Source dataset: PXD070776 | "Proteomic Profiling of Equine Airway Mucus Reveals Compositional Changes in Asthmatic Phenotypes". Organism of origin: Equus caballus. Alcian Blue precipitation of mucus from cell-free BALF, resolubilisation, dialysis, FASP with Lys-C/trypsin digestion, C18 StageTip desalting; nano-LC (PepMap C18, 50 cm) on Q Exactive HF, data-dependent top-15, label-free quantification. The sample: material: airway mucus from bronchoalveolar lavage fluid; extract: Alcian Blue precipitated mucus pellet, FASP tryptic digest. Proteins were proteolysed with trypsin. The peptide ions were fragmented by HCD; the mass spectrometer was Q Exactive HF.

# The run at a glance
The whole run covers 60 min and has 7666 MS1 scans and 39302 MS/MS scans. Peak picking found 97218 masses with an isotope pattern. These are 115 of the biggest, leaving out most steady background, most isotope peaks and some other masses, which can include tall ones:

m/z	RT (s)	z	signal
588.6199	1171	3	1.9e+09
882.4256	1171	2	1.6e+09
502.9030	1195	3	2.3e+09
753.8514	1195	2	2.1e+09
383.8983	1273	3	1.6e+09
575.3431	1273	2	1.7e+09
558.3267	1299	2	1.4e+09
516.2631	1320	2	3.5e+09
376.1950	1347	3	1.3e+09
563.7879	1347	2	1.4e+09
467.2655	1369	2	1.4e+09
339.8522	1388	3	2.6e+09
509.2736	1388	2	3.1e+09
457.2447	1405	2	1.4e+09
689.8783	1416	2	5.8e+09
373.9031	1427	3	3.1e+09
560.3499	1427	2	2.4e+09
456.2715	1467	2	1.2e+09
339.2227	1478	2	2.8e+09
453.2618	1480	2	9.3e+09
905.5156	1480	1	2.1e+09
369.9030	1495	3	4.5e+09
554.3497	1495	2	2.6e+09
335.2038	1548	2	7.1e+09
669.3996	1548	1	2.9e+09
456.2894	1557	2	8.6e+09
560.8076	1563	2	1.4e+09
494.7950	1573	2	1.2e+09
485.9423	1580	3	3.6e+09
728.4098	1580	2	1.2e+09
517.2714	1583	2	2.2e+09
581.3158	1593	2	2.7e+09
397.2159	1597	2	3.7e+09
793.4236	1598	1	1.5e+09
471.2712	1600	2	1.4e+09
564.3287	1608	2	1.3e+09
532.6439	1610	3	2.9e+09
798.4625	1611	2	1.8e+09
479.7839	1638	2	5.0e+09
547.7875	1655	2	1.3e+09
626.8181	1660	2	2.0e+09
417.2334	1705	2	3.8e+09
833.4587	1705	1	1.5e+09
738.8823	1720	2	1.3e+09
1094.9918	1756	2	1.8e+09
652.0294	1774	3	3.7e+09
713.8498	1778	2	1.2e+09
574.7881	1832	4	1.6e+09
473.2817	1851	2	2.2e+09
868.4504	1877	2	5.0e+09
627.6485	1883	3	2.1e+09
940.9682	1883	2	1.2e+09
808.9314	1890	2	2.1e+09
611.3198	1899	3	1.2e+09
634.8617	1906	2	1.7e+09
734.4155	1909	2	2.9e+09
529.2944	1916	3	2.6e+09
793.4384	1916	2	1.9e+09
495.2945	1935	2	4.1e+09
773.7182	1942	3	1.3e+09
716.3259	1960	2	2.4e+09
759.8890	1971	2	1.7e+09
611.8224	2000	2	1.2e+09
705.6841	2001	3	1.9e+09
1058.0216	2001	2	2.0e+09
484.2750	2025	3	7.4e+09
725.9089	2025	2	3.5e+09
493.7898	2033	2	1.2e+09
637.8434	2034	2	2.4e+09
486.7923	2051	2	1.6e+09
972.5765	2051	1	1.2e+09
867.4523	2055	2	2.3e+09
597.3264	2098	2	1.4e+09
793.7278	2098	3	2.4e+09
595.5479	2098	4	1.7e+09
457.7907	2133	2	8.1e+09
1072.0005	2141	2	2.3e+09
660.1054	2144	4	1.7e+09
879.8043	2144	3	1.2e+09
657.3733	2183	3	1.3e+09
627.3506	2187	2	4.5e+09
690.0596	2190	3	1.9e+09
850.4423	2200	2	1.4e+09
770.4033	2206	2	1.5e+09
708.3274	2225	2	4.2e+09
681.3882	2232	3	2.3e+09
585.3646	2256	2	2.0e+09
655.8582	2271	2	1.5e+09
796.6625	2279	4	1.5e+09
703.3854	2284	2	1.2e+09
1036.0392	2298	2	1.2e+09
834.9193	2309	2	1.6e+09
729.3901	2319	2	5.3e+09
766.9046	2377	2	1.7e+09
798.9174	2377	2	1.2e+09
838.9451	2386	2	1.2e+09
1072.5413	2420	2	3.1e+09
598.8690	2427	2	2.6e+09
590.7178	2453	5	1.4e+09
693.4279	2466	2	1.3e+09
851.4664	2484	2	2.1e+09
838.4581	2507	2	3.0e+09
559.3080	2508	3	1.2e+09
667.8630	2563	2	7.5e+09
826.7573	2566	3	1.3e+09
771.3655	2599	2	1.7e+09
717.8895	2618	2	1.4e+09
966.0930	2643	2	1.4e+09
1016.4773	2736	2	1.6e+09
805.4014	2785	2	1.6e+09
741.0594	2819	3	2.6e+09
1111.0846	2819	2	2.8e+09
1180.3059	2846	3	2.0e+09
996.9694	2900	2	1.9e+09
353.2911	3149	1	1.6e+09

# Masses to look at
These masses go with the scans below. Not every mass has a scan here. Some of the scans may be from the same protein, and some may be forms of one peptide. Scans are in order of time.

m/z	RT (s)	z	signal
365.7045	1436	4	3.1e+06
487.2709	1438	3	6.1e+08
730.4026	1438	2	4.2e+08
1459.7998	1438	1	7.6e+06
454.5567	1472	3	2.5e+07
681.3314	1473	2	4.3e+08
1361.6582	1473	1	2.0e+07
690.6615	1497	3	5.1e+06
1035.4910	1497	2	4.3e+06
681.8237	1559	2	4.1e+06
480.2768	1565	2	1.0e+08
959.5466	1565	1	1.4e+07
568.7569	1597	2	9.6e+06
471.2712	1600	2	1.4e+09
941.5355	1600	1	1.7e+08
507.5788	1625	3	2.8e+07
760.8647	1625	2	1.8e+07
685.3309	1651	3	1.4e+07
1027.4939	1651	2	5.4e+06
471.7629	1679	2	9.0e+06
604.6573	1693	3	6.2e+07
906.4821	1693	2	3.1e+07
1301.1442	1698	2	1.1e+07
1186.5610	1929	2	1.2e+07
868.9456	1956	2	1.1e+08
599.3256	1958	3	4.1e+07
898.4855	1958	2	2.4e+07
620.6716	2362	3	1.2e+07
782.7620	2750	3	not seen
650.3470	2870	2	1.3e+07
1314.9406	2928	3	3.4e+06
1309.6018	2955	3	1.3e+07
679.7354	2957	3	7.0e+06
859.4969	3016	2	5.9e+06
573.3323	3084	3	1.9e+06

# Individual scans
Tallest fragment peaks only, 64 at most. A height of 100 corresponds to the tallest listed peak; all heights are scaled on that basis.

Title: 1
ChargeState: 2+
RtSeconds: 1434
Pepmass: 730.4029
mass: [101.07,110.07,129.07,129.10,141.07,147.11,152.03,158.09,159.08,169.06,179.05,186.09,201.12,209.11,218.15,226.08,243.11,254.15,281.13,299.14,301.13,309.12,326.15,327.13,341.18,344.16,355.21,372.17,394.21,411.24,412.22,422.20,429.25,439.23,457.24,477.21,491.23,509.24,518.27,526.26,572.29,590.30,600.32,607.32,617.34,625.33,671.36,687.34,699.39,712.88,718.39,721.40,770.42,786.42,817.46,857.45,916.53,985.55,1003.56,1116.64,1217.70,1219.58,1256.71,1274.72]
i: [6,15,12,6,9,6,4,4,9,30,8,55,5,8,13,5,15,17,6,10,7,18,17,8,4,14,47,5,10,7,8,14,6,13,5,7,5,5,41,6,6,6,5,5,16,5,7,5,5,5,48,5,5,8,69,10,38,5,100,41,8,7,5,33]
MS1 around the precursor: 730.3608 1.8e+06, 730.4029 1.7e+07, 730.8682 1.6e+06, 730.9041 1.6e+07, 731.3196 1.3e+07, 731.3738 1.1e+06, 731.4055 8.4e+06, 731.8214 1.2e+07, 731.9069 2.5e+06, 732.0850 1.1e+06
Rank 1: GQGTLSVVTVYHAK
How sure: 0.99
From: Complement C3 (C3, A0A9L0RG95)
Peak assignments: 147.11 y1, 218.15 y2, 355.21 y3, 518.27 y4, 617.34 y5, 718.39 y6, 817.46 y7, 916.53 y8, 1003.56 y9, 1116.64 y10, 1217.70 y11, 1274.72 y12, 186.09 b2, 243.11 b3, 344.16 b4, 457.24 b5, 129.10 y1-H2O, 201.12 y2-NH3, 600.32 y5-NH3, 985.55 y9-H2O, 1256.71 y12-H2O, 169.06 b2-NH3, 226.08 b3-NH3, 326.15 b4-H2O, 327.13 b4-NH3, 439.23 b5-H2O, 526.26 b6-H2O, 625.33 b7-H2O, 158.09 a2, 429.25 a5, 141.07 int GT-H2O, 159.08 int GT, 209.11 int HA, 301.13 int YH, 372.17 int YHA, 101.07 imm Q, 110.07 imm H

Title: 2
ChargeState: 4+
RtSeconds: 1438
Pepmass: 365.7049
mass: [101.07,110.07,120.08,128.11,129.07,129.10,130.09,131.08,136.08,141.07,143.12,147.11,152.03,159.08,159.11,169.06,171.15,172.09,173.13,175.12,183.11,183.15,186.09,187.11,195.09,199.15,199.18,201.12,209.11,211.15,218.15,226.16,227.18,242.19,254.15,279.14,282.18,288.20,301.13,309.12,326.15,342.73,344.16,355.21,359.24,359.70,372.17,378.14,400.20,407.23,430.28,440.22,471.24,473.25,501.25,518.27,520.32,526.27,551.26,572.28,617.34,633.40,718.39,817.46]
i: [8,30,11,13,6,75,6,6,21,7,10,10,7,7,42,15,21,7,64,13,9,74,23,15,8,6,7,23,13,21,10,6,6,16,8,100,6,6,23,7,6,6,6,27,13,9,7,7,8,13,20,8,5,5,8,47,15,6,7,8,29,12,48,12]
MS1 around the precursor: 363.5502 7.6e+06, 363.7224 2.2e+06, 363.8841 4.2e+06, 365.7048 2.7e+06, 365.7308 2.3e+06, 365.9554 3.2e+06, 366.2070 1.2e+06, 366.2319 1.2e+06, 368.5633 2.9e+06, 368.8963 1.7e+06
The same neutral mass as scan 1, in a different charge state and at about the same time. Recurring here: scan 1's b4, y1, y2, y3, y4, y5, y6 and y7.
Rank 1: GQGTLSVVTVYHAK
How sure: 0.99
From: Complement C3 (C3, A0A9L0RG95)
Peak assignments: 147.11 y1, 218.15 y2, 355.21 y3, 518.27 y4, 617.34 y5, 718.39 y6, 359.70 y6++, 817.46 y7, 186.09 b2, 344.16 b4, 129.10 y1-H2O, 130.09 y1-NH3, 201.12 y2-NH3, 501.25 y4-NH3, 169.06 b2-NH3, 326.15 b4-H2O, 526.27 b6-H2O, 372.17 int YHA, 400.20 int VYH, 471.24 int VYHA, 101.07 imm Q, 110.07 imm H, 136.08 imm Y

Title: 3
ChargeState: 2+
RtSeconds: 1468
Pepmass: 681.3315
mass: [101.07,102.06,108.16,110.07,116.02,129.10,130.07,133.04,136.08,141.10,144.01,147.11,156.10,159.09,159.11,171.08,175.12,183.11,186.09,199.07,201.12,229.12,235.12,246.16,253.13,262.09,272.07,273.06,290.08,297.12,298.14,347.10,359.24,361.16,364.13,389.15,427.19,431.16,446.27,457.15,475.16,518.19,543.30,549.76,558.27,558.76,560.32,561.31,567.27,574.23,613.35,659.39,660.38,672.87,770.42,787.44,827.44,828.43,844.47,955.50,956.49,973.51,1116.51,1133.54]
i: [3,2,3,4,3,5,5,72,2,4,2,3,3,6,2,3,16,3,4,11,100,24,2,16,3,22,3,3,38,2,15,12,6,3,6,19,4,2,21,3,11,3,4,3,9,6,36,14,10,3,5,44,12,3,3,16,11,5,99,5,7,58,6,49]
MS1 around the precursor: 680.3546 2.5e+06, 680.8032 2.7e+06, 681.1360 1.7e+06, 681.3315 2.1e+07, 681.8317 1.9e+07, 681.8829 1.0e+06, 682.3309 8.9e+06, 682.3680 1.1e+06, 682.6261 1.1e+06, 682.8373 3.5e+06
Rank 1: DIC[+57.0215]EGQVNSLAR
How sure: 0.99
From: Complement C3 (C3, A0A9L0RG95)
Peak assignments: 175.12 y1, 246.16 y2, 359.24 y3, 446.27 y4, 560.32 y5, 659.39 y6, 787.44 y7, 844.47 y8, 973.51 y9, 1133.54 y10, 567.27 y10++, 229.12 b2, 389.15 b3, 518.19 b4, 1116.51 b10, 543.30 y5-NH3, 770.42 y7-NH3, 827.44 y8-NH3, 955.50 y9-H2O, 956.49 y9-NH3, 558.27 y10-H2O++, 558.76 y10-NH3++, 201.12 a2, 361.16 a3, 186.09 int GQ, 262.09 int C[+57.0215]E-CO, 272.07 int C[+57.0215]E-H2O, 290.08 int C[+57.0215]E, 347.10 int C[+57.0215]EG, 475.16 int C[+57.0215]EGQ, 101.07 imm Q, 102.06 imm E, 133.04 imm C(cam)

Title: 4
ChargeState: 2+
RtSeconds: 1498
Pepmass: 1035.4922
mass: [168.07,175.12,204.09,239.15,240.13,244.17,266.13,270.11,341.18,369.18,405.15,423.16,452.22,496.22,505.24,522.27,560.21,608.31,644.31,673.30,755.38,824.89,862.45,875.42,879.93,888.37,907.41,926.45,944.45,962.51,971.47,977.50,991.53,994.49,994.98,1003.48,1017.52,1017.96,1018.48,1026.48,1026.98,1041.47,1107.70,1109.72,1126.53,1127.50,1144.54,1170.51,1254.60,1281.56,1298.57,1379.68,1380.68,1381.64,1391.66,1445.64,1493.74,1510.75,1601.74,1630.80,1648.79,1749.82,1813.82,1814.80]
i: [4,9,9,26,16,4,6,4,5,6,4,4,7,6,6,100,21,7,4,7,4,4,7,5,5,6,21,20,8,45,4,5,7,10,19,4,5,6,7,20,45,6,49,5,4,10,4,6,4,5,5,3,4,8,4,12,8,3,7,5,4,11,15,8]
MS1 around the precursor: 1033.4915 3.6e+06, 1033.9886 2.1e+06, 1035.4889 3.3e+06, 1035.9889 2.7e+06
Rank 1: QKPDGVFQEDGPVIHQEM[+15.9949]
How sure: 0.99
From: Complement C3 (C3, A0A9L0RG95)
Peak assignments: 423.16 y3, 560.21 y4, 673.30 y5, 926.45 y8, 1041.47 y9, 1170.51 y10, 1298.57 y11, 1445.64 y12, 1601.74 y14, 1813.82 y16, 907.41 y16++, 971.47 y17++, 1144.54 b10, 1510.75 b14, 405.15 y3-H2O, 496.22 y4-CH4SO, 862.45 y8-CH4SO, 1381.64 y12-CH4SO, 1749.82 y16-CH4SO, 239.15 b2-H2O, 240.13 b2-NH3, 452.22 b4-NH3, 608.31 b6-NH3, 755.38 b7-NH3, 1126.53 b10-H2O, 1127.50 b10-NH3, 1281.56 b12-NH3, 1379.68 b13-H2O, 1493.74 b14-NH3, 1630.80 b15-NH3, 879.93 b16-NH3++, 944.45 b17-NH3++, 1026.48 prec-H2O++, 1026.98 prec-NH3++, 266.13 int HQ, 270.11 int PDG, 341.18 int KPD, 369.18 int PDGV, 644.31 int PDGVFQ, 1380.68 b13-H2O isotope

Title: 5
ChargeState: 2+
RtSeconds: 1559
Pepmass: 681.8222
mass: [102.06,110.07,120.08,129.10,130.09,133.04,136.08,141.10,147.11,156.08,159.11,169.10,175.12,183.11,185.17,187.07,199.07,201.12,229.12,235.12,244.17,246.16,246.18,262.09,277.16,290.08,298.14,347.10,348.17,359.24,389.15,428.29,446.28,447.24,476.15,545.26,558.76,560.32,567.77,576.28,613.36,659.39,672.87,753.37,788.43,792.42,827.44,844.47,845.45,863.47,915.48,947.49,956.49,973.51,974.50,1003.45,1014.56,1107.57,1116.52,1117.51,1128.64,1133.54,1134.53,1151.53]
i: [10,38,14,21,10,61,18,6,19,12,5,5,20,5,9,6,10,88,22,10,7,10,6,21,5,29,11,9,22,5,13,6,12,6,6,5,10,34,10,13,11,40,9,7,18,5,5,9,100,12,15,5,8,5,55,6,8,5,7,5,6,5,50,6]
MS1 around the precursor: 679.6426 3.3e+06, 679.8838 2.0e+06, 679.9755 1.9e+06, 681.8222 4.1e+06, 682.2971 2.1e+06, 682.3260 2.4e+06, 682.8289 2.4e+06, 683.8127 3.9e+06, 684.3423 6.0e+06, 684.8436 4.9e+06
Compared with scan 3, the neutral mass is about 0.98 Da heavier. Recurring here: scan 3's b2, b3, y1, y2, y3, y4, y5 and y6. Moved by the same mass, divided by the ion's charge: that scan's y7 to 788.43, y8 to 845.45, y9 to 974.50, y10 to 1134.53, y10++ to 567.77.
Rank 1: DIC[+57.0215]EGQ[+0.9840]VNSLAR
How sure: 0.99
From: Complement C3 (C3, A0A9L0RG95)
Peak assignments: 175.12 y1, 246.16 y2, 359.24 y3, 446.28 y4, 560.32 y5, 659.39 y6, 788.43 y7, 845.45 y8, 974.50 y9, 1134.53 y10, 567.77 y10++, 229.12 b2, 389.15 b3, 827.44 y8-H2O, 956.49 y9-H2O, 1116.52 y10-H2O, 1117.51 y10-NH3, 558.76 y10-H2O++, 201.12 a2, 187.07 int EG, 262.09 int C[+57.0215]E-CO, 290.08 int C[+57.0215]E, 347.10 int C[+57.0215]EG, 476.15 int C[+57.0215]EGQ[+0.9840], 102.06 imm E, 133.04 imm C(cam)

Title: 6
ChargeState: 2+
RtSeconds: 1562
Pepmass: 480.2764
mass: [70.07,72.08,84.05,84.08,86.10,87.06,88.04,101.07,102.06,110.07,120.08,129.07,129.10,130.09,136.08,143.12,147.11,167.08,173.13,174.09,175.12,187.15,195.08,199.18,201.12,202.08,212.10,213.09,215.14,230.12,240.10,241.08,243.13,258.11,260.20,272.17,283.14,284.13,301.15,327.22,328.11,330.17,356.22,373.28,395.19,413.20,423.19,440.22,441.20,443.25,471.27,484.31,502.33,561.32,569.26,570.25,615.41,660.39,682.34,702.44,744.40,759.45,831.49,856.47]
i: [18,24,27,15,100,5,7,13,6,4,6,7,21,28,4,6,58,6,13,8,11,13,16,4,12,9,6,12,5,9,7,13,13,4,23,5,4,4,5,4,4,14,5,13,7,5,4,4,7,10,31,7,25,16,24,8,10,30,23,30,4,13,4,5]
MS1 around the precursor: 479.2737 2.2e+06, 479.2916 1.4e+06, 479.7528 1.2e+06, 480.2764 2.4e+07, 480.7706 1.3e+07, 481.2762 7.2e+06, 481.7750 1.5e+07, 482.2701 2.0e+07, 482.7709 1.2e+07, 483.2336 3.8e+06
Rank 1: QESLELIK
How sure: 0.99
From: Complement C3 (C3, A0A9L0RG95)
Peak assignments: 147.11 y1, 260.20 y2, 373.28 y3, 502.33 y4, 615.41 y5, 702.44 y6, 831.49 y7, 258.11 b2, 129.10 y1-H2O, 130.09 y1-NH3, 484.31 y4-H2O, 240.10 b2-H2O, 241.08 b2-NH3, 328.11 b3-NH3, 440.22 b4-H2O, 441.20 b4-NH3, 569.26 b5-H2O, 682.34 b6-H2O, 101.07 a1, 230.12 a2, 471.27 prec-H2O++, 173.13 int SL-CO, 201.12 int SL, 215.14 int LE-CO, 243.13 int LE, 330.17 int ESL, 356.22 int LEL, 443.25 int SLEL, 84.05 imm E-H2O, 84.08 imm K-NH3, 86.10 imm L/I, 102.06 imm E

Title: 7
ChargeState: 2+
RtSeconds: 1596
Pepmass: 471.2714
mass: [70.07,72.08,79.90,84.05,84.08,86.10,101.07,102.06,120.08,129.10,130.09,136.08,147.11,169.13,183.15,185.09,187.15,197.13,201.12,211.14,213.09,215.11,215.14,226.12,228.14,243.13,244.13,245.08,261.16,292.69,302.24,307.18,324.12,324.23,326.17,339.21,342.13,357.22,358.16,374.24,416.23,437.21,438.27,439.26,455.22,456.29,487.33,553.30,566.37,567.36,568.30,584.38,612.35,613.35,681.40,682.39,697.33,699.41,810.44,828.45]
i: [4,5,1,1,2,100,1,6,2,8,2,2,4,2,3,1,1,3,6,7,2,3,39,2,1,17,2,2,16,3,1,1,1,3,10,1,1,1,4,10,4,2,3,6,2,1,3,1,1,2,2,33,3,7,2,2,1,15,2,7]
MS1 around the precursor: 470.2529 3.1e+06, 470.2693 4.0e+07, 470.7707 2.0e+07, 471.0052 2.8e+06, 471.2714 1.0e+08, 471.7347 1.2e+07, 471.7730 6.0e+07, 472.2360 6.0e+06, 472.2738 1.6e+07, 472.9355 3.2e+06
Rank 1: LEDPLLNK
How sure: 0.99
From: Complement C3 (C3, A0A9L0RG95)
Peak assignments: 147.11 y1, 261.16 y2, 374.24 y3, 487.33 y4, 584.38 y5, 292.69 y5++, 699.41 y6, 828.45 y7, 243.13 b2, 358.16 b3, 455.22 b4, 568.30 b5, 129.10 y1-H2O, 130.09 y1-NH3, 244.13 y2-NH3, 357.22 y3-NH3, 567.36 y5-NH3, 810.44 y7-H2O, 437.21 b4-H2O, 215.14 a2, 183.15 int PL-CO, 185.09 int DP-CO, 211.14 int PL, 213.09 int DP, 228.14 int LN, 245.08 int ED, 324.23 int PLL, 326.17 int DPL, 438.27 int PLLN, 439.26 int DPLL, 70.07 imm P, 84.05 imm E-H2O, 84.08 imm K-NH3, 86.10 imm L/I, 102.06 imm E

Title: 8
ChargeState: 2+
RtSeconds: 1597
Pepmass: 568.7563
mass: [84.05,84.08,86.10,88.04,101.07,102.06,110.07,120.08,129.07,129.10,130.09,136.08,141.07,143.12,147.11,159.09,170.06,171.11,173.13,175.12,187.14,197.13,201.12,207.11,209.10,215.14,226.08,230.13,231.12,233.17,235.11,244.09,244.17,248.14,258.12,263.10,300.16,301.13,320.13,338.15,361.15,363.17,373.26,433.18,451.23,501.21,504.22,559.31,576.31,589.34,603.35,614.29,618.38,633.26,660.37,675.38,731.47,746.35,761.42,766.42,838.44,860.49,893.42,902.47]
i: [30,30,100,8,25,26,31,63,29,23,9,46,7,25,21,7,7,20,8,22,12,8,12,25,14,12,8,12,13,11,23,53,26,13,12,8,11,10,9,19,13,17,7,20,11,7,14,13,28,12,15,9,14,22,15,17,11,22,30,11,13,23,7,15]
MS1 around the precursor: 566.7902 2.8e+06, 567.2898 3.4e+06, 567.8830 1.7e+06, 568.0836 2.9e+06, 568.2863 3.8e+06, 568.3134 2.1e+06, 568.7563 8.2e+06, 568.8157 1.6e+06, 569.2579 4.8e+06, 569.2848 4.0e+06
Rank 1: AGDFLEAHYN
How sure: 0.99
From: Complement C3 (C3, A0A9L0RG95)
Peak assignments: 433.18 y3, 504.22 y4, 633.26 y5, 746.35 y6, 893.42 y7, 129.07 b2, 244.09 b3, 226.08 b3-H2O, 101.07 a2, 338.15 int EAH, 451.23 int LEAH, 501.21 int EAHY, 84.05 imm E-H2O, 86.10 imm L/I, 88.04 imm D, 102.06 imm E, 110.07 imm H, 120.08 imm F, 136.08 imm Y

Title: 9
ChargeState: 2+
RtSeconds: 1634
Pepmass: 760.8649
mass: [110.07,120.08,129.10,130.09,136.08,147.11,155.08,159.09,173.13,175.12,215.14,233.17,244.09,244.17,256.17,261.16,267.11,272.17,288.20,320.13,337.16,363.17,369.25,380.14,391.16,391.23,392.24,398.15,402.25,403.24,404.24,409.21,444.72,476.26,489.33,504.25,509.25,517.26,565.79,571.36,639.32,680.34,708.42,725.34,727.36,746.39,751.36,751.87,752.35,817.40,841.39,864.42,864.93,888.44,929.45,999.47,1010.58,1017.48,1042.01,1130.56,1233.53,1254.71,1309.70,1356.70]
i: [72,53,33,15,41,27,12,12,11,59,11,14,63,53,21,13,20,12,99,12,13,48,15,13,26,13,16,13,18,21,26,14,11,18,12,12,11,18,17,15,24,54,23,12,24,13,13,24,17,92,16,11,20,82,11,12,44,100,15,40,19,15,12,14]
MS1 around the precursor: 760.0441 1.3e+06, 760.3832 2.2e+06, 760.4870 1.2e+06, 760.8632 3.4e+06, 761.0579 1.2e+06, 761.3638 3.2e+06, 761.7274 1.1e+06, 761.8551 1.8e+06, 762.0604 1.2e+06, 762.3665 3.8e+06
Relative to scan 8, this peptide measures about 384.22 Da heavier. Shared peaks include scan 8's b3. Shifted by that mass: that scan's y3 to 817.40 (y6 here), y4 to 888.44 (y7 here), y5 to 1017.48 (y8 here), y6 to 1130.56 (y9 here).
Rank 1: AGDFLEAHYNN[+0.9840]LR
How sure: 0.90
Other contenders: AGDFLEAHYN[+0.9840]NLR (0.10)
From: Complement C3 (C3, A0A9L0RG95)
Peak assignments for the first candidate: 175.12 y1, 288.20 y2, 403.24 y3, 680.34 y5, 817.40 y6, 409.21 y6++, 888.44 y7, 444.72 y7++, 1017.48 y8, 509.25 y8++, 1130.56 y9, 565.79 y9++, 639.32 y10++, 244.09 b3, 391.16 b4, 504.25 b5, 841.39 b8, 1233.53 b11, 999.47 y8-H2O, 363.17 a4, 476.26 a5, 752.35 prec-NH3++, 233.17 int FL-CO, 261.16 int FL, 320.13 int GDF, 110.07 imm H, 120.08 imm F, 136.08 imm Y

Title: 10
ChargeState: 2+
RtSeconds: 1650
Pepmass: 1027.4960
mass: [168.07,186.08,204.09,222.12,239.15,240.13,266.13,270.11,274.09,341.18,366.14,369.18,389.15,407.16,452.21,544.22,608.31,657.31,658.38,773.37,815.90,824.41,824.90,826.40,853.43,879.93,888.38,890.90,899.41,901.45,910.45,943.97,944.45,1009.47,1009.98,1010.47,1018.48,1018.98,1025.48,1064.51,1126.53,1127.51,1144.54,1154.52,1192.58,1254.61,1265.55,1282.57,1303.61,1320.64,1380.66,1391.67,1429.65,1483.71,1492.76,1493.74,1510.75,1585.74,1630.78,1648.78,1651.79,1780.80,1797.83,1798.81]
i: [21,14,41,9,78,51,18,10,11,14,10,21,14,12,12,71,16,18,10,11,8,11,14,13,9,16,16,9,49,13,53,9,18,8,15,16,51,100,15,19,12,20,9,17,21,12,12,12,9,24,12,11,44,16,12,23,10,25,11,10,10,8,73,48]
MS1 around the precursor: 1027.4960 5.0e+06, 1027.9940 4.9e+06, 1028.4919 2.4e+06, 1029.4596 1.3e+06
Against scan 4, this peptide measures about 15.99 Da lighter. Recurring here: that scan's b10 and b14. Moved by the same mass: scan 4's y3 to 407.16, y4 to 544.22, y5 to 657.31, y8 to 910.45, y9 to 1025.48.
Rank 1: QKPDGVFQEDGPVIHQEM
How sure: 0.99
From: Complement C3 (C3, A0A9L0RG95)
Peak assignments: 407.16 y3, 544.22 y4, 657.31 y5, 853.43 y7, 910.45 y8, 1025.48 y9, 1154.52 y10, 1282.57 y11, 1429.65 y12, 1585.74 y14, 1797.83 y16, 899.41 y16++, 1144.54 b10, 1510.75 b14, 824.41 b15++, 389.15 y3-H2O, 1265.55 y11-NH3, 1780.80 y16-NH3, 890.90 y16-NH3++, 239.15 b2-H2O, 240.13 b2-NH3, 452.21 b4-NH3, 608.31 b6-NH3, 1126.53 b10-H2O, 1127.51 b10-NH3, 1380.66 b13-NH3, 1492.76 b14-H2O, 1493.74 b14-NH3, 1630.78 b15-NH3, 815.90 b15-NH3++, 879.93 b16-NH3++, 943.97 b17-H2O++, 944.45 b17-NH3++, 1018.48 prec-H2O++, 1018.98 prec-NH3++, 266.13 int HQ, 270.11 int PDG, 341.18 int KPD, 369.18 int PDGV

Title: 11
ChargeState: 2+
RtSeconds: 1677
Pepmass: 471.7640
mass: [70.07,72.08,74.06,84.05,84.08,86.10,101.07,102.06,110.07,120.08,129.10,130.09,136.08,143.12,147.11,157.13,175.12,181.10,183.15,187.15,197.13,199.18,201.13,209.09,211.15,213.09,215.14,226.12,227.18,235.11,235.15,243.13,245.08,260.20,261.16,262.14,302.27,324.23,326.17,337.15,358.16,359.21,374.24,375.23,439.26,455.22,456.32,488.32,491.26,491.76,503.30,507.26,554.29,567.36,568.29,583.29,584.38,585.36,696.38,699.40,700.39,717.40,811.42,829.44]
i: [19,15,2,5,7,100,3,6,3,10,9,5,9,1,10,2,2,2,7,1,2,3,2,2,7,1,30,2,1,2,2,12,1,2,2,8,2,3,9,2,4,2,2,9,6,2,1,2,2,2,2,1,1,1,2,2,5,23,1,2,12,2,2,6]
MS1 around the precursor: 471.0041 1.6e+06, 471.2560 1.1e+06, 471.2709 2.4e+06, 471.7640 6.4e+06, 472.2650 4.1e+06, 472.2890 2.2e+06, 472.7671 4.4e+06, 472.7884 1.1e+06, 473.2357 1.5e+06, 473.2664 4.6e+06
Relative to scan 7, the neutral mass is about 0.99 Da heavier. Recurring here: that scan's b2, b3, b4 and y1. Shifted by that mass: scan 7's y2 to 262.14, y3 to 375.23, y5 to 585.36, y6 to 700.39, y7 to 829.44.
Rank 1: LEDPLLN[+0.9840]K
How sure: 0.98
From: Complement C3 (C3, A0A9L0RG95)
Peak assignments: 147.11 y1, 262.14 y2, 375.23 y3, 585.36 y5, 700.39 y6, 829.44 y7, 243.13 b2, 358.16 b3, 455.22 b4, 129.10 y1-H2O, 130.09 y1-NH3, 811.42 y7-H2O, 215.14 a2, 183.15 int PL-CO, 199.18 int LL-CO, 211.15 int PL, 213.09 int DP, 227.18 int LL, 245.08 int ED, 324.23 int PLL, 326.17 int DPL, 439.26 int DPLL, 70.07 imm P, 84.05 imm E-H2O, 84.08 imm K-NH3, 86.10 imm L/I, 102.06 imm E

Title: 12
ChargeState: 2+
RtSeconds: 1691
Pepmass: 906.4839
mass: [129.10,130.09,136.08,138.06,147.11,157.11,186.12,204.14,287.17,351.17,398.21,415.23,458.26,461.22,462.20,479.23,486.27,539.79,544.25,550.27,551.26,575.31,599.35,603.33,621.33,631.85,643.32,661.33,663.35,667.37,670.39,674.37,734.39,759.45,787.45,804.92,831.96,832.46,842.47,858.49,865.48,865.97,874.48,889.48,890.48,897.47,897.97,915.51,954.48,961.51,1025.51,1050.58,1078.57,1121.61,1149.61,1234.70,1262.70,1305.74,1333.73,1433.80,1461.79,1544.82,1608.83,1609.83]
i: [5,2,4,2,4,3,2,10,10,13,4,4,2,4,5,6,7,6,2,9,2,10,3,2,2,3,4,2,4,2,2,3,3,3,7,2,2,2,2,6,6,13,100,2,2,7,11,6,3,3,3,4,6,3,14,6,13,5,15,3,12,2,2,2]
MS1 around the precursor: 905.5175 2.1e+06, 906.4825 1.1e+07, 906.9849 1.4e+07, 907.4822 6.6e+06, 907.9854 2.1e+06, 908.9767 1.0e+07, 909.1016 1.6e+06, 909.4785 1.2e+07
Rank 1: RPYSVAIAGYALAQM[+15.9949]GK
How sure: 0.99
From: Complement C3 (C3, A0A9L0RG95)
Peak assignments: 147.11 y1, 204.14 y2, 351.17 y3, 479.23 y4, 550.27 y5, 663.35 y6, 734.39 y7, 954.48 y9, 1025.51 y10, 603.33 b5, 674.37 b6, 787.45 b7, 858.49 b8, 915.51 b9, 458.26 b9++, 1078.57 b10, 539.79 b10++, 1149.61 b11, 575.31 b11++, 1262.70 b12, 631.85 b12++, 1333.73 b13, 667.37 b13++, 1461.79 b14, 1608.83 b15, 804.92 b15++, 129.10 y1-H2O, 130.09 y1-NH3, 186.12 y2-H2O, 287.17 y3-CH4SO, 415.23 y4-CH4SO, 461.22 y4-H2O, 462.20 y4-NH3, 486.27 y5-CH4SO, 599.35 y6-CH4SO, 670.39 y7-CH4SO, 890.48 y9-CH4SO, 961.51 y10-CH4SO, 1544.82 b15-CH4SO, 759.45 a7, 1050.58 a10, 1121.61 a11, 1234.70 a12, 1305.74 a13, 1433.80 a14, 874.48 prec-CH4SO++, 897.47 prec-H2O++, 897.97 prec-NH3++, 136.08 imm Y, 1609.83 b15 isotope

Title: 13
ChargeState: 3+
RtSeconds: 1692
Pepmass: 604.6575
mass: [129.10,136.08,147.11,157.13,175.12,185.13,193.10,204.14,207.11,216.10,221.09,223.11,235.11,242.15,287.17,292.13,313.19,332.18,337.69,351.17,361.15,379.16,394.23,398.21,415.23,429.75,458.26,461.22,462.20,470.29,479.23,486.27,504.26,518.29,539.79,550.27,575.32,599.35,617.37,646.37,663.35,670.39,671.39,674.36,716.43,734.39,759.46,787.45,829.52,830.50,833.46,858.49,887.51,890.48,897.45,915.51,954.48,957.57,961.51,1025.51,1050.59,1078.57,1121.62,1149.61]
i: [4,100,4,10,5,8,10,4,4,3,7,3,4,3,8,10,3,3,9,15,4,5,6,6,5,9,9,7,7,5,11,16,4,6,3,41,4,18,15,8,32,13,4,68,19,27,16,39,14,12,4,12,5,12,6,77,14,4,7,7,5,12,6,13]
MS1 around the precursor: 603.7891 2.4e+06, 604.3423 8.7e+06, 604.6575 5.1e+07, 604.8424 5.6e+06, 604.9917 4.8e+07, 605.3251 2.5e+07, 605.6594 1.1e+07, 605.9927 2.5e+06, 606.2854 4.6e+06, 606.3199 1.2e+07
The same neutral mass as scan 12, at another charge and at about the same time. Shared peaks include scan 12's y2, y3, y4, y5, y6, y7, y9 and y10.
Rank 1: RPYSVAIAGYALAQM[+15.9949]GK
How sure: 0.99
From: Complement C3 (C3, A0A9L0RG95)
Peak assignments: 147.11 y1, 204.14 y2, 351.17 y3, 479.23 y4, 550.27 y5, 663.35 y6, 332.18 y6++, 734.39 y7, 897.45 y8, 954.48 y9, 1025.51 y10, 504.26 b4, 674.36 b6, 337.69 b6++, 787.45 b7, 394.23 b7++, 858.49 b8, 429.75 b8++, 915.51 b9, 458.26 b9++, 1078.57 b10, 539.79 b10++, 1149.61 b11, 129.10 y1-H2O, 287.17 y3-CH4SO, 415.23 y4-CH4SO, 461.22 y4-H2O, 462.20 y4-NH3, 486.27 y5-CH4SO, 599.35 y6-CH4SO, 670.39 y7-CH4SO, 833.46 y8-CH4SO, 890.48 y9-CH4SO, 961.51 y10-CH4SO, 646.37 a6, 759.46 a7, 887.51 a9, 1121.62 a11, 157.13 int AI-CO, 185.13 int AI, 193.10 int GY-CO, 207.11 int YA-CO, 221.09 int GY, 235.11 int YA, 242.15 int IAG, 292.13 int AGY, 313.19 int LAQ, 136.08 imm Y

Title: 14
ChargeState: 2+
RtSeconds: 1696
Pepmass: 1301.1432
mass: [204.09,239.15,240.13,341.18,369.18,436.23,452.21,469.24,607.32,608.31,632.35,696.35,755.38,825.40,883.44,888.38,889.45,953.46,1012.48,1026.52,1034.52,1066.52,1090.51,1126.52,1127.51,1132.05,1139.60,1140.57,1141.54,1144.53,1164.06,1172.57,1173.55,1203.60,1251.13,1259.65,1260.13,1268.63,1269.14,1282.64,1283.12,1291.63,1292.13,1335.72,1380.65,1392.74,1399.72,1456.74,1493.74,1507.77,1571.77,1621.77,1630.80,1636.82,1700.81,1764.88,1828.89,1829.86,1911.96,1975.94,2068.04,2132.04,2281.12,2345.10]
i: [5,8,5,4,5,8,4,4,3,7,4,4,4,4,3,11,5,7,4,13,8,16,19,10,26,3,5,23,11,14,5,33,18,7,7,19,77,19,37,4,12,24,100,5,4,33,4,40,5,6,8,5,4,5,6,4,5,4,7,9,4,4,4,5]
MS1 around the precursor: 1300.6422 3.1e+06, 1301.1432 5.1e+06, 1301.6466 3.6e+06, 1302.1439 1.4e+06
Rank 1: QKPDGVFQEDGPVIHQEM[+15.9949]IGGFR as its M+1 isotope
How sure: 0.99
From: Complement C3 (C3, A0A9L0RG95)
Peak assignments: 436.23 y4, 696.35 y6, 825.40 y7, 953.46 y8, 1090.51 y9, 1203.60 y10, 1399.72 y12, 1456.74 y13, 1571.77 y14, 1700.81 y15, 1828.89 y16, 1975.94 y17, 2132.04 y19, 1066.52 y19++, 1172.57 y21++, 469.24 b4, 1144.53 b10, 632.35 y6-CH4SO, 889.45 y8-CH4SO, 1026.52 y9-CH4SO, 1139.60 y10-CH4SO, 1335.72 y12-CH4SO, 1392.74 y13-CH4SO, 1507.77 y14-CH4SO, 1636.82 y15-CH4SO, 1764.88 y16-CH4SO, 1911.96 y17-CH4SO, 2068.04 y19-CH4SO, 1034.52 y19-CH4SO++, 239.15 b2-H2O, 240.13 b2-NH3, 452.21 b4-NH3, 607.32 b6-H2O, 608.31 b6-NH3, 755.38 b7-NH3, 883.44 b8-NH3, 1012.48 b9-NH3, 1126.52 b10-H2O, 1127.51 b10-NH3, 1380.65 b13-NH3, 1493.74 b14-NH3, 1630.80 b15-NH3, 1268.63 prec-CH4SO++, 1291.63 prec-H2O++, 1292.13 prec-NH3++, 341.18 int KPD, 369.18 int PDGV, 1269.14 prec-CH4SO++ isotope

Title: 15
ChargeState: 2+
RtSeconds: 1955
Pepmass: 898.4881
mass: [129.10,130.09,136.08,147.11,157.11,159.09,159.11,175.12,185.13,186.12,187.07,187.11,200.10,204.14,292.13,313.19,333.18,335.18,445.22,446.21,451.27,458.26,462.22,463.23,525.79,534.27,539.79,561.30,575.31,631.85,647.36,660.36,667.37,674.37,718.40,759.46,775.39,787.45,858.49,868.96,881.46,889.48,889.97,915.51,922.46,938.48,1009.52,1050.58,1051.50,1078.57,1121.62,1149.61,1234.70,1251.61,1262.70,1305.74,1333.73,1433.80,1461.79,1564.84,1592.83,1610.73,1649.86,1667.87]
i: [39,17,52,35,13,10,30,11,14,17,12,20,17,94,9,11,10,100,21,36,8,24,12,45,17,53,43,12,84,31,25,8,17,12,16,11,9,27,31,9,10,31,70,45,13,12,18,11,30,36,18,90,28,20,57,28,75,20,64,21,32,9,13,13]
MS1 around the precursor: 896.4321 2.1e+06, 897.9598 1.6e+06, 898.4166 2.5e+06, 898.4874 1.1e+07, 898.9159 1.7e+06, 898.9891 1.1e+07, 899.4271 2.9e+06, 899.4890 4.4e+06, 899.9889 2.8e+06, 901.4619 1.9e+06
Compared with scan 13, this peptide measures about 15.99 Da lighter. Recurring here: scan 13's b8, b9, b9++, b10, b10++, b11, y1 and y2. Shifted by that mass: that scan's y3 to 335.18, y4 to 463.23, y5 to 534.27, y6 to 647.36, y7 to 718.40.
Rank 1: RPYSVAIAGYALAQMGK
How sure: 0.99
From: Complement C3 (C3, A0A9L0RG95)
Peak assignments: 147.11 y1, 204.14 y2, 335.18 y3, 463.23 y4, 534.27 y5, 647.36 y6, 718.40 y7, 881.46 y8, 938.48 y9, 1009.52 y10, 674.37 b6, 787.45 b7, 858.49 b8, 915.51 b9, 458.26 b9++, 1078.57 b10, 539.79 b10++, 1149.61 b11, 575.31 b11++, 1262.70 b12, 631.85 b12++, 1333.73 b13, 667.37 b13++, 1461.79 b14, 1592.83 b15, 1649.86 b16, 129.10 y1-H2O, 130.09 y1-NH3, 186.12 y2-H2O, 187.11 y2-NH3, 445.22 y4-H2O, 446.21 y4-NH3, 759.46 a7, 1050.58 a10, 1121.62 a11, 1234.70 a12, 1305.74 a13, 1433.80 a14, 1564.84 a15, 889.48 prec-H2O++, 889.97 prec-NH3++, 185.13 int AI, 200.10 int AQ, 292.13 int AGY, 313.19 int LAQ, 136.08 imm Y

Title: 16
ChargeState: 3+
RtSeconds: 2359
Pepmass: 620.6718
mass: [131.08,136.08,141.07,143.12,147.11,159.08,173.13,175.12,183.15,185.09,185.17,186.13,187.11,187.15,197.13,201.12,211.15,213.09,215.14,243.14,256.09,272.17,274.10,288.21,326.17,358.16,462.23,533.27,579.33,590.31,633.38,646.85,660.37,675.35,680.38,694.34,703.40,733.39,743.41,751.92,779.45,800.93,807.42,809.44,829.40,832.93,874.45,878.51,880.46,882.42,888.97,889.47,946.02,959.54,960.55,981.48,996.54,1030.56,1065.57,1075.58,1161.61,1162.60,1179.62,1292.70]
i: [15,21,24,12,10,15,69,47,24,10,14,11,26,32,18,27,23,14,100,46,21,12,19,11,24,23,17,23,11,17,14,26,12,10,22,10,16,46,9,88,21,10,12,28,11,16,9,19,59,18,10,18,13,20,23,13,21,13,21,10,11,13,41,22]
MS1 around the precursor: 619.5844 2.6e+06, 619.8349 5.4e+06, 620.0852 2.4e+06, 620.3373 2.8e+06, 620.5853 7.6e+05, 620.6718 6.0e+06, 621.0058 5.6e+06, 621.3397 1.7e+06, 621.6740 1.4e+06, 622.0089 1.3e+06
Relative to scan 7, the neutral mass is about 918.47 Da heavier. Recurring here: that scan's b2 and b3. Moved by the same mass, divided by the ion's charge: scan 7's y1 to 1065.57 (y9 here), y2 to 1179.62 (y10 here), y3 to 1292.70 (y11 here), y5++ to 751.92 (y13++ here).
Rank 1: LEDPLLNK[+57.0215]FLSAATDR
How sure: 0.90
From: Complement C3 (C3, A0A9L0RG95)
Peak assignments: 175.12 y1, 462.23 y4, 533.27 y5, 733.39 y7, 880.46 y8, 1065.57 y9, 1179.62 y10, 590.31 y10++, 1292.70 y11, 646.85 y11++, 703.40 y12++, 751.92 y13++, 809.44 y14++, 243.14 b2, 358.16 b3, 1161.61 y10-H2O, 1162.60 y10-NH3, 743.41 y13-NH3++, 800.93 y14-NH3++, 215.14 a2, 131.08 int SA-CO, 141.07 int SA-H2O, 159.08 int SA, 173.13 int LS-CO, 183.15 int PL-CO, 185.09 int DP-CO, 201.12 int LS, 211.15 int PL, 213.09 int DP, 326.17 int DPL

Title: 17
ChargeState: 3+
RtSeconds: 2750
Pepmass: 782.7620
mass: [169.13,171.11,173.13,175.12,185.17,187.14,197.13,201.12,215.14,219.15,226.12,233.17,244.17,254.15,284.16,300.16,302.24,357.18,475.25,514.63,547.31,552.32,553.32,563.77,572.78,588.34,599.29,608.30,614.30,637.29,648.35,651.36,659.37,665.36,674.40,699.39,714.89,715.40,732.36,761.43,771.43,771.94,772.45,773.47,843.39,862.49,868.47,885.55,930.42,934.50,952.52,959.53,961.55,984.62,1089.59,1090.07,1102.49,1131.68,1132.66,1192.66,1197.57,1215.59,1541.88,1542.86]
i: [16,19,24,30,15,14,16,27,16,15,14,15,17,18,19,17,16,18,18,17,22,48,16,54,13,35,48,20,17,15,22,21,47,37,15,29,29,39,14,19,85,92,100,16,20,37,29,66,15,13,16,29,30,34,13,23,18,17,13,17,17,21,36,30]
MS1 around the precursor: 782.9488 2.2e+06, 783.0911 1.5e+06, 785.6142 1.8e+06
Rank 1: NAEEK[+57.0215]DVSLTAFVLIALQEAK
How sure: 0.65
From: Complement C3 (C3, A0A9L0RG95), if the peptide is right
Peak assignments: 475.25 y4, 588.34 y5, 659.37 y6, 772.45 y7, 885.55 y8, 984.62 y9, 1131.68 y10, 843.39 b7, 930.42 b8, 572.78 b10++, 1215.59 b11, 608.30 b11++, 201.12 y2-NH3, 563.77 b10-H2O++, 1197.57 b11-H2O, 599.29 b11-H2O++

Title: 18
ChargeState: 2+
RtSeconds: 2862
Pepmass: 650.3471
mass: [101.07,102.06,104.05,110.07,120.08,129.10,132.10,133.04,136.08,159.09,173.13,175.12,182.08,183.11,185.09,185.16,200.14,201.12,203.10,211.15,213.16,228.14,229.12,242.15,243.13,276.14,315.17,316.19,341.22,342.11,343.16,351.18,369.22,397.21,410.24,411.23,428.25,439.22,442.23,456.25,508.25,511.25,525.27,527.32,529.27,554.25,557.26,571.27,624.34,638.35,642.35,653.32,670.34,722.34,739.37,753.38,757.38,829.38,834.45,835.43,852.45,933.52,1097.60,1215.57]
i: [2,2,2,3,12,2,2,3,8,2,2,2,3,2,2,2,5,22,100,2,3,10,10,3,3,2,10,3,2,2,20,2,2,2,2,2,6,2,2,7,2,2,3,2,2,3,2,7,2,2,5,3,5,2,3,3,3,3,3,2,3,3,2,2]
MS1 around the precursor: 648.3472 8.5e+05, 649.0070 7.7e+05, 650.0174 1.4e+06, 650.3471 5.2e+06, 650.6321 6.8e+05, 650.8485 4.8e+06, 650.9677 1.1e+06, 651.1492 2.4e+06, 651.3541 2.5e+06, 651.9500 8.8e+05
Rank 1: DLNLDVSINLPS
How sure: 0.99
From: Complement C3 (C3, A0A9L0RG95)
Peak assignments: 203.10 y2, 316.19 y3, 229.12 b2, 343.16 b3, 456.25 b4, 571.27 b5, 670.34 b6, 757.38 b7, 185.09 y2-H2O, 439.22 b4-NH3, 554.25 b5-NH3, 653.32 b6-NH3, 739.37 b7-H2O, 852.45 b8-H2O, 201.12 a2, 315.17 a3, 428.25 a4, 642.35 a6, 200.14 int LN-CO, 211.15 int LP, 228.14 int LN, 341.22 int LNL, 442.23 int NLDV

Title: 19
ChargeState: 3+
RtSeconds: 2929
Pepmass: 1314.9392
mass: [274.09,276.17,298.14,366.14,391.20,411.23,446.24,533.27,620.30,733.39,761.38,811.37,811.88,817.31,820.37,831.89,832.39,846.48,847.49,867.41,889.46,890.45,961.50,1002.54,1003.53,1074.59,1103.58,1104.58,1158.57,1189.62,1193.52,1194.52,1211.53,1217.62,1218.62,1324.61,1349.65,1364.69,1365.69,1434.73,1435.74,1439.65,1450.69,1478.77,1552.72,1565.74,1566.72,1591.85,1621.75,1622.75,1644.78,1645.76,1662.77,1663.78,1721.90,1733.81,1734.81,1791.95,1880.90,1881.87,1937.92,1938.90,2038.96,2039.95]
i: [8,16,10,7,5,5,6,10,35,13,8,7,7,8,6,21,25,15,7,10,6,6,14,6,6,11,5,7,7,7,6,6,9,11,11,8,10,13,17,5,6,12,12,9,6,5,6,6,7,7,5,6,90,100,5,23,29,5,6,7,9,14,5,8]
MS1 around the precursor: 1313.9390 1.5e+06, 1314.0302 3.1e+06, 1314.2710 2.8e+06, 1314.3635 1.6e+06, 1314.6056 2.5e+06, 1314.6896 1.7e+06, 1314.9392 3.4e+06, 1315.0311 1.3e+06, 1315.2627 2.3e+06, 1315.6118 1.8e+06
Rank 1: YLGNEDATM[+15.9949]SILDISMMTGFAPDTC[+57.0215]DLDLLSSGVDR as its M+3 isotope
How sure: 0.99
From: Complement C3 (C3, A0A9L0RG95)
Peak assignments: 446.24 y4, 533.27 y5, 620.30 y6, 733.39 y7, 846.48 y8, 961.50 y9, 1074.59 y10, 1189.62 y11, 1349.65 y12, 1450.69 y13, 1565.74 y14, 1662.77 y15, 831.89 y15++, 1733.81 y16, 867.41 y16++, 1880.90 y17, 1937.92 y18, 2038.96 y19, 1211.53 b11, 1324.61 b12, 1439.65 b13, 1552.72 b14, 1644.78 y15-H2O, 1645.76 y15-NH3, 1193.52 b11-H2O, 1621.75 b15-H2O, 1622.75 b15-NH3, 1938.90 b18-CH4SO, 832.39 y15++ isotope, 1194.52 b11-H2O isotope, 1663.78 y15 isotope, 1734.81 y16 isotope, 2039.95 y19 isotope

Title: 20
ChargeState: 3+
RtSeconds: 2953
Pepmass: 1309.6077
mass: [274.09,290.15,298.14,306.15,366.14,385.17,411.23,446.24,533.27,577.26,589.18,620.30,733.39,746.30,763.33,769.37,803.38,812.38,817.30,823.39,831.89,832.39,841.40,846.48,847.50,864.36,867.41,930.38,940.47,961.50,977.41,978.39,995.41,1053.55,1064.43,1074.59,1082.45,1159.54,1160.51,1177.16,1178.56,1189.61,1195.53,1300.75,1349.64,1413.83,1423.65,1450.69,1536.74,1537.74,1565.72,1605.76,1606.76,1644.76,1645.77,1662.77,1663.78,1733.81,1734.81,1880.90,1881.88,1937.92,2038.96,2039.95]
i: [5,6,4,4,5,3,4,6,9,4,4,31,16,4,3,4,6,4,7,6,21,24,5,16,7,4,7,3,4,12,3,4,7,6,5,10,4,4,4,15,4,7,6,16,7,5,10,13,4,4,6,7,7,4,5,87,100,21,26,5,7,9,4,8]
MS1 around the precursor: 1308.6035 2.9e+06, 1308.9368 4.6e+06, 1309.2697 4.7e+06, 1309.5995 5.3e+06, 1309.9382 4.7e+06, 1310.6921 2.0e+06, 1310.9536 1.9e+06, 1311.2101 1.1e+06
Rank 1: YLGNEDATMSILDISMMTGFAPDTC[+57.0215]DLDLLSSGVDR as its M+3 isotope
How sure: 0.99
From: Complement C3 (C3, A0A9L0RG95)
Peak assignments: 290.15 y2, 446.24 y4, 533.27 y5, 620.30 y6, 733.39 y7, 846.48 y8, 961.50 y9, 1074.59 y10, 1189.61 y11, 1349.64 y12, 1450.69 y13, 1565.72 y14, 1662.77 y15, 831.89 y15++, 1733.81 y16, 867.41 y16++, 1880.90 y17, 1937.92 y18, 2038.96 y19, 577.26 b5, 763.33 b7, 864.36 b8, 995.41 b9, 1082.45 b10, 1195.53 b11, 1423.65 b13, 1536.74 b14, 1644.76 y15-H2O, 1645.77 y15-NH3, 823.39 y15-NH3++, 746.30 b7-NH3, 977.41 b9-H2O, 978.39 b9-NH3, 1064.43 b10-H2O, 1605.76 b15-H2O, 1606.76 b15-NH3, 306.15 int TGF, 385.17 int APDT, 832.39 y15++ isotope, 1537.74 b14 isotope, 1663.78 y15 isotope, 1734.81 y16 isotope, 2039.95 y19 isotope

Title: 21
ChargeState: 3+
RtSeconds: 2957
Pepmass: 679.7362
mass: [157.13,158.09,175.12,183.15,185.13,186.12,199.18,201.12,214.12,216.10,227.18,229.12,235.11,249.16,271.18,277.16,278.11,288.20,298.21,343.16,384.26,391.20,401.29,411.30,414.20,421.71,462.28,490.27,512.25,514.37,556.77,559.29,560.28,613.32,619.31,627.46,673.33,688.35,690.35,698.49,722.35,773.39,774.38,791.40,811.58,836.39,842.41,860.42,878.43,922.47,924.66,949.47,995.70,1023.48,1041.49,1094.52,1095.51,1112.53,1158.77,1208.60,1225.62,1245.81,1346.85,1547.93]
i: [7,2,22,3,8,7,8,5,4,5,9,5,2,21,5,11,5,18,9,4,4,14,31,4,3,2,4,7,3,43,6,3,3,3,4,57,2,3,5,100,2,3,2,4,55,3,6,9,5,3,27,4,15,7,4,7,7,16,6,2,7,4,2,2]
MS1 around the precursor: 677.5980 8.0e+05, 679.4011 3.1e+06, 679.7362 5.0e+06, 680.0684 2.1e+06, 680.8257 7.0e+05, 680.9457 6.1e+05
Rank 1: LYNVEATSYALLALLLLR as its M+1 isotope
How sure: 0.99
From: Complement C3 (C3, A0A9L0RG95)
Peak assignments: 175.12 y1, 288.20 y2, 401.29 y3, 514.37 y4, 627.46 y5, 698.49 y6, 811.58 y7, 924.66 y8, 995.70 y9, 1158.77 y10, 1245.81 y11, 1346.85 y12, 277.16 b2, 391.20 b3, 490.27 b4, 619.31 b5, 690.35 b6, 791.40 b7, 878.43 b8, 1041.49 b9, 1112.53 b10, 1225.62 b11, 158.09 y1-NH3, 271.18 y2-NH3, 384.26 y3-NH3, 773.39 b7-H2O, 774.38 b7-NH3, 860.42 b8-H2O, 1023.48 b9-H2O, 1094.52 b10-H2O, 1095.51 b10-NH3, 1208.60 b11-NH3, 249.16 a2, 462.28 a4, 157.13 int AL-CO, 185.13 int AL, 186.12 int NV-CO, 199.18 int LL-CO, 201.12 int VE-CO, 214.12 int NV, 227.18 int LL, 229.12 int VE, 235.11 int YA, 278.11 int YN, 298.21 int ALL, 343.16 int NVE, 411.30 int LLAL, 414.20 int NVEA

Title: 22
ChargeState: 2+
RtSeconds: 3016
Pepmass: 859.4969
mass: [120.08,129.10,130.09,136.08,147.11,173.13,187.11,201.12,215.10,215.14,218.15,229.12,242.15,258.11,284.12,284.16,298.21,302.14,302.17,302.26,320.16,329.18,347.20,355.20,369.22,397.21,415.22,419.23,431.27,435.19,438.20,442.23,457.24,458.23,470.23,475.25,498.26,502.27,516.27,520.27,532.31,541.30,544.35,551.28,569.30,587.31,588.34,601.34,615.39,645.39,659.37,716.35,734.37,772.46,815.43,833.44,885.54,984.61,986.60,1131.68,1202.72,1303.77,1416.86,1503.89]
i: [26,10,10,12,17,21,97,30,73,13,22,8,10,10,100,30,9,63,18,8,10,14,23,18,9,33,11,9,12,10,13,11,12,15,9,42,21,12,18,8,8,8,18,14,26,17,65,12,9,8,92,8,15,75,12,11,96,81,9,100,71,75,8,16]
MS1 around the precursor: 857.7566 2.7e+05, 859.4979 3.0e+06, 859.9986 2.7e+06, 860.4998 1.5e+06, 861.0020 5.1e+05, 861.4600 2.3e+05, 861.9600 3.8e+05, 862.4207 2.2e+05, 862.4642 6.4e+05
Rank 1: DVSLTAFVLIALQEAK
How sure: 0.99
From: Complement C3 (C3, A0A9L0RG95)
Peak assignments: 147.11 y1, 218.15 y2, 347.20 y3, 475.25 y4, 588.34 y5, 659.37 y6, 772.46 y7, 885.54 y8, 984.61 y9, 1131.68 y10, 1202.72 y11, 1303.77 y12, 1416.86 y13, 1503.89 y14, 215.10 b2, 302.14 b3, 415.22 b4, 516.27 b5, 587.31 b6, 734.37 b7, 833.44 b8, 129.10 y1-H2O, 130.09 y1-NH3, 201.12 y2-NH3, 329.18 y3-H2O, 457.24 y4-H2O, 458.23 y4-NH3, 284.12 b3-H2O, 397.21 b4-H2O, 498.26 b5-H2O, 569.30 b6-H2O, 815.43 b8-H2O, 187.11 a2, 215.14 int LT, 242.15 int LQ, 258.11 int QE, 284.16 int SLT-H2O, 298.21 int LIA, 302.17 int SLT, 320.16 int TAF, 419.23 int TAFV, 431.27 int AFVL, 442.23 int ALQE, 120.08 imm F

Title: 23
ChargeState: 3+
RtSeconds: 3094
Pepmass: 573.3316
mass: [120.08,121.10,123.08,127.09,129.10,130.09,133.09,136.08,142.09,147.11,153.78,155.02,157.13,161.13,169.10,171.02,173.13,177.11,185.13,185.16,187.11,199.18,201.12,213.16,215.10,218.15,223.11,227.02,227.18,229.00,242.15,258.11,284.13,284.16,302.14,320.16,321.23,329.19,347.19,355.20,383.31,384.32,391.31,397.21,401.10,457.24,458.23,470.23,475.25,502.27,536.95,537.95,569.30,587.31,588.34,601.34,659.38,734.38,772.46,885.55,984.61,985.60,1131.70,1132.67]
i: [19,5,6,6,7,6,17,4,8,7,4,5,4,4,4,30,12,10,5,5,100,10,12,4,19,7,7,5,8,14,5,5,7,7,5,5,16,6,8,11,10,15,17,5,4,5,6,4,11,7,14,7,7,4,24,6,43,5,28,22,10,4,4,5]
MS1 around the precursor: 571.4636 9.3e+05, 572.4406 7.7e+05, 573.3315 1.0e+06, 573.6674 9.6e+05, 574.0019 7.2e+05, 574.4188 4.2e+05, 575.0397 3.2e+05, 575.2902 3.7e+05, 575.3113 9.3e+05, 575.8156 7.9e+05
Same neutral mass as scan 22, at another charge. Shared peaks include that scan's y3, y4, y5, y6, y7, y8, y9 and y10.
Rank 1: DVSLTAFVLIALQEAK
How sure: 0.99
From: Complement C3 (C3, A0A9L0RG95)
Peak assignments: 147.11 y1, 218.15 y2, 347.19 y3, 475.25 y4, 588.34 y5, 659.38 y6, 772.46 y7, 885.55 y8, 984.61 y9, 1131.70 y10, 215.10 b2, 302.14 b3, 587.31 b6, 734.38 b7, 129.10 y1-H2O, 130.09 y1-NH3, 201.12 y2-NH3, 329.19 y3-H2O, 457.24 y4-H2O, 458.23 y4-NH3, 284.13 b3-H2O, 397.21 b4-H2O, 569.30 b6-H2O, 187.11 a2, 157.13 int IA-CO, 185.13 int IA, 185.16 int VL-CO, 199.18 int LI-CO, 213.16 int VL, 227.18 int LI, 242.15 int LQ, 320.16 int TAF, 120.08 imm F

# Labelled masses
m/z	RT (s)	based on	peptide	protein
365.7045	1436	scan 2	GQGTLSVVTVYHAK	Complement C3 (A0A9L0RG95)
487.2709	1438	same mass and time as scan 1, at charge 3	GQGTLSVVTVYHAK	Complement C3 (A0A9L0RG95)
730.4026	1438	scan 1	GQGTLSVVTVYHAK	Complement C3 (A0A9L0RG95)
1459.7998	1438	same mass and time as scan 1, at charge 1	GQGTLSVVTVYHAK	Complement C3 (A0A9L0RG95)
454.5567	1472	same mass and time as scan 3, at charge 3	DIC[+57.0215]EGQVNSLAR	Complement C3 (A0A9L0RG95)
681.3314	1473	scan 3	DIC[+57.0215]EGQVNSLAR	Complement C3 (A0A9L0RG95)
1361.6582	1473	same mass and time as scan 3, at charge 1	DIC[+57.0215]EGQVNSLAR	Complement C3 (A0A9L0RG95)
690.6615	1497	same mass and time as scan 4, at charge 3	QKPDGVFQEDGPVIHQEM[+15.9949]	Complement C3 (A0A9L0RG95)
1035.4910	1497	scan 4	QKPDGVFQEDGPVIHQEM[+15.9949]	Complement C3 (A0A9L0RG95)
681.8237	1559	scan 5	DIC[+57.0215]EGQ[+0.9840]VNSLAR	Complement C3 (A0A9L0RG95)
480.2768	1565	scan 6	QESLELIK	Complement C3 (A0A9L0RG95)
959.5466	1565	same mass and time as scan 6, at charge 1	QESLELIK	Complement C3 (A0A9L0RG95)
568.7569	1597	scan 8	AGDFLEAHYN	Complement C3 (A0A9L0RG95)
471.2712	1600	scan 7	LEDPLLNK	Complement C3 (A0A9L0RG95)
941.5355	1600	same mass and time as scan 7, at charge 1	LEDPLLNK	Complement C3 (A0A9L0RG95)
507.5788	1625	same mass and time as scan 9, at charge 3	AGDFLEAHYNN[+0.9840]LR (site uncertain)	Complement C3 (A0A9L0RG95)
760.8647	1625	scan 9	AGDFLEAHYNN[+0.9840]LR (site uncertain)	Complement C3 (A0A9L0RG95)
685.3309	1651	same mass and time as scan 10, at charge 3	QKPDGVFQEDGPVIHQEM	Complement C3 (A0A9L0RG95)
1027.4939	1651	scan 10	QKPDGVFQEDGPVIHQEM	Complement C3 (A0A9L0RG95)
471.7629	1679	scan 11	LEDPLLN[+0.9840]K	Complement C3 (A0A9L0RG95)
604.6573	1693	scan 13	RPYSVAIAGYALAQM[+15.9949]GK	Complement C3 (A0A9L0RG95)
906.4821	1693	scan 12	RPYSVAIAGYALAQM[+15.9949]GK	Complement C3 (A0A9L0RG95)
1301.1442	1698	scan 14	QKPDGVFQEDGPVIHQEM[+15.9949]IGGFR as its M+1 isotope	Complement C3 (A0A9L0RG95)
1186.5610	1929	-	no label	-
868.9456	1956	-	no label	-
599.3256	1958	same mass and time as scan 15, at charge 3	RPYSVAIAGYALAQMGK	Complement C3 (A0A9L0RG95)
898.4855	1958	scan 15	RPYSVAIAGYALAQMGK	Complement C3 (A0A9L0RG95)
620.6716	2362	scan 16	LEDPLLNK[+57.0215]FLSAATDR	Complement C3 (A0A9L0RG95)
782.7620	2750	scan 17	NAEEK[+57.0215]DVSLTAFVLIALQEAK (uncertain)	Complement C3 (A0A9L0RG95), if the peptide is right
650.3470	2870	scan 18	DLNLDVSINLPS	Complement C3 (A0A9L0RG95)
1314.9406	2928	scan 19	YLGNEDATM[+15.9949]SILDISMMTGFAPDTC[+57.0215]DLDLLSSGVDR as its M+3 isotope	Complement C3 (A0A9L0RG95)
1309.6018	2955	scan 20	YLGNEDATMSILDISMMTGFAPDTC[+57.0215]DLDLLSSGVDR as its M+3 isotope	Complement C3 (A0A9L0RG95)
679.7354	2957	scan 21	LYNVEATSYALLALLLLR as its M+1 isotope	Complement C3 (A0A9L0RG95)
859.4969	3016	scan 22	DVSLTAFVLIALQEAK	Complement C3 (A0A9L0RG95)
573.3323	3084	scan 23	DVSLTAFVLIALQEAK	Complement C3 (A0A9L0RG95)

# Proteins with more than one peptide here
- Scans 1, 2, 3, 4, 5, 6, 7, 8, 9, 10, 11, 12, 13, 14, 15, 16, 18, 19, 20, 21, 22 and 23: 14 peptides of Complement C3 (C3, A0A9L0RG95). These scans cover residues 1116-1123, 1185-1207, 1213-1240, 1245-1290, 1300-1317, 1364-1375, 1411-1424 and 1465-1500 of its 1736 residues. Scan 17 may belong here too.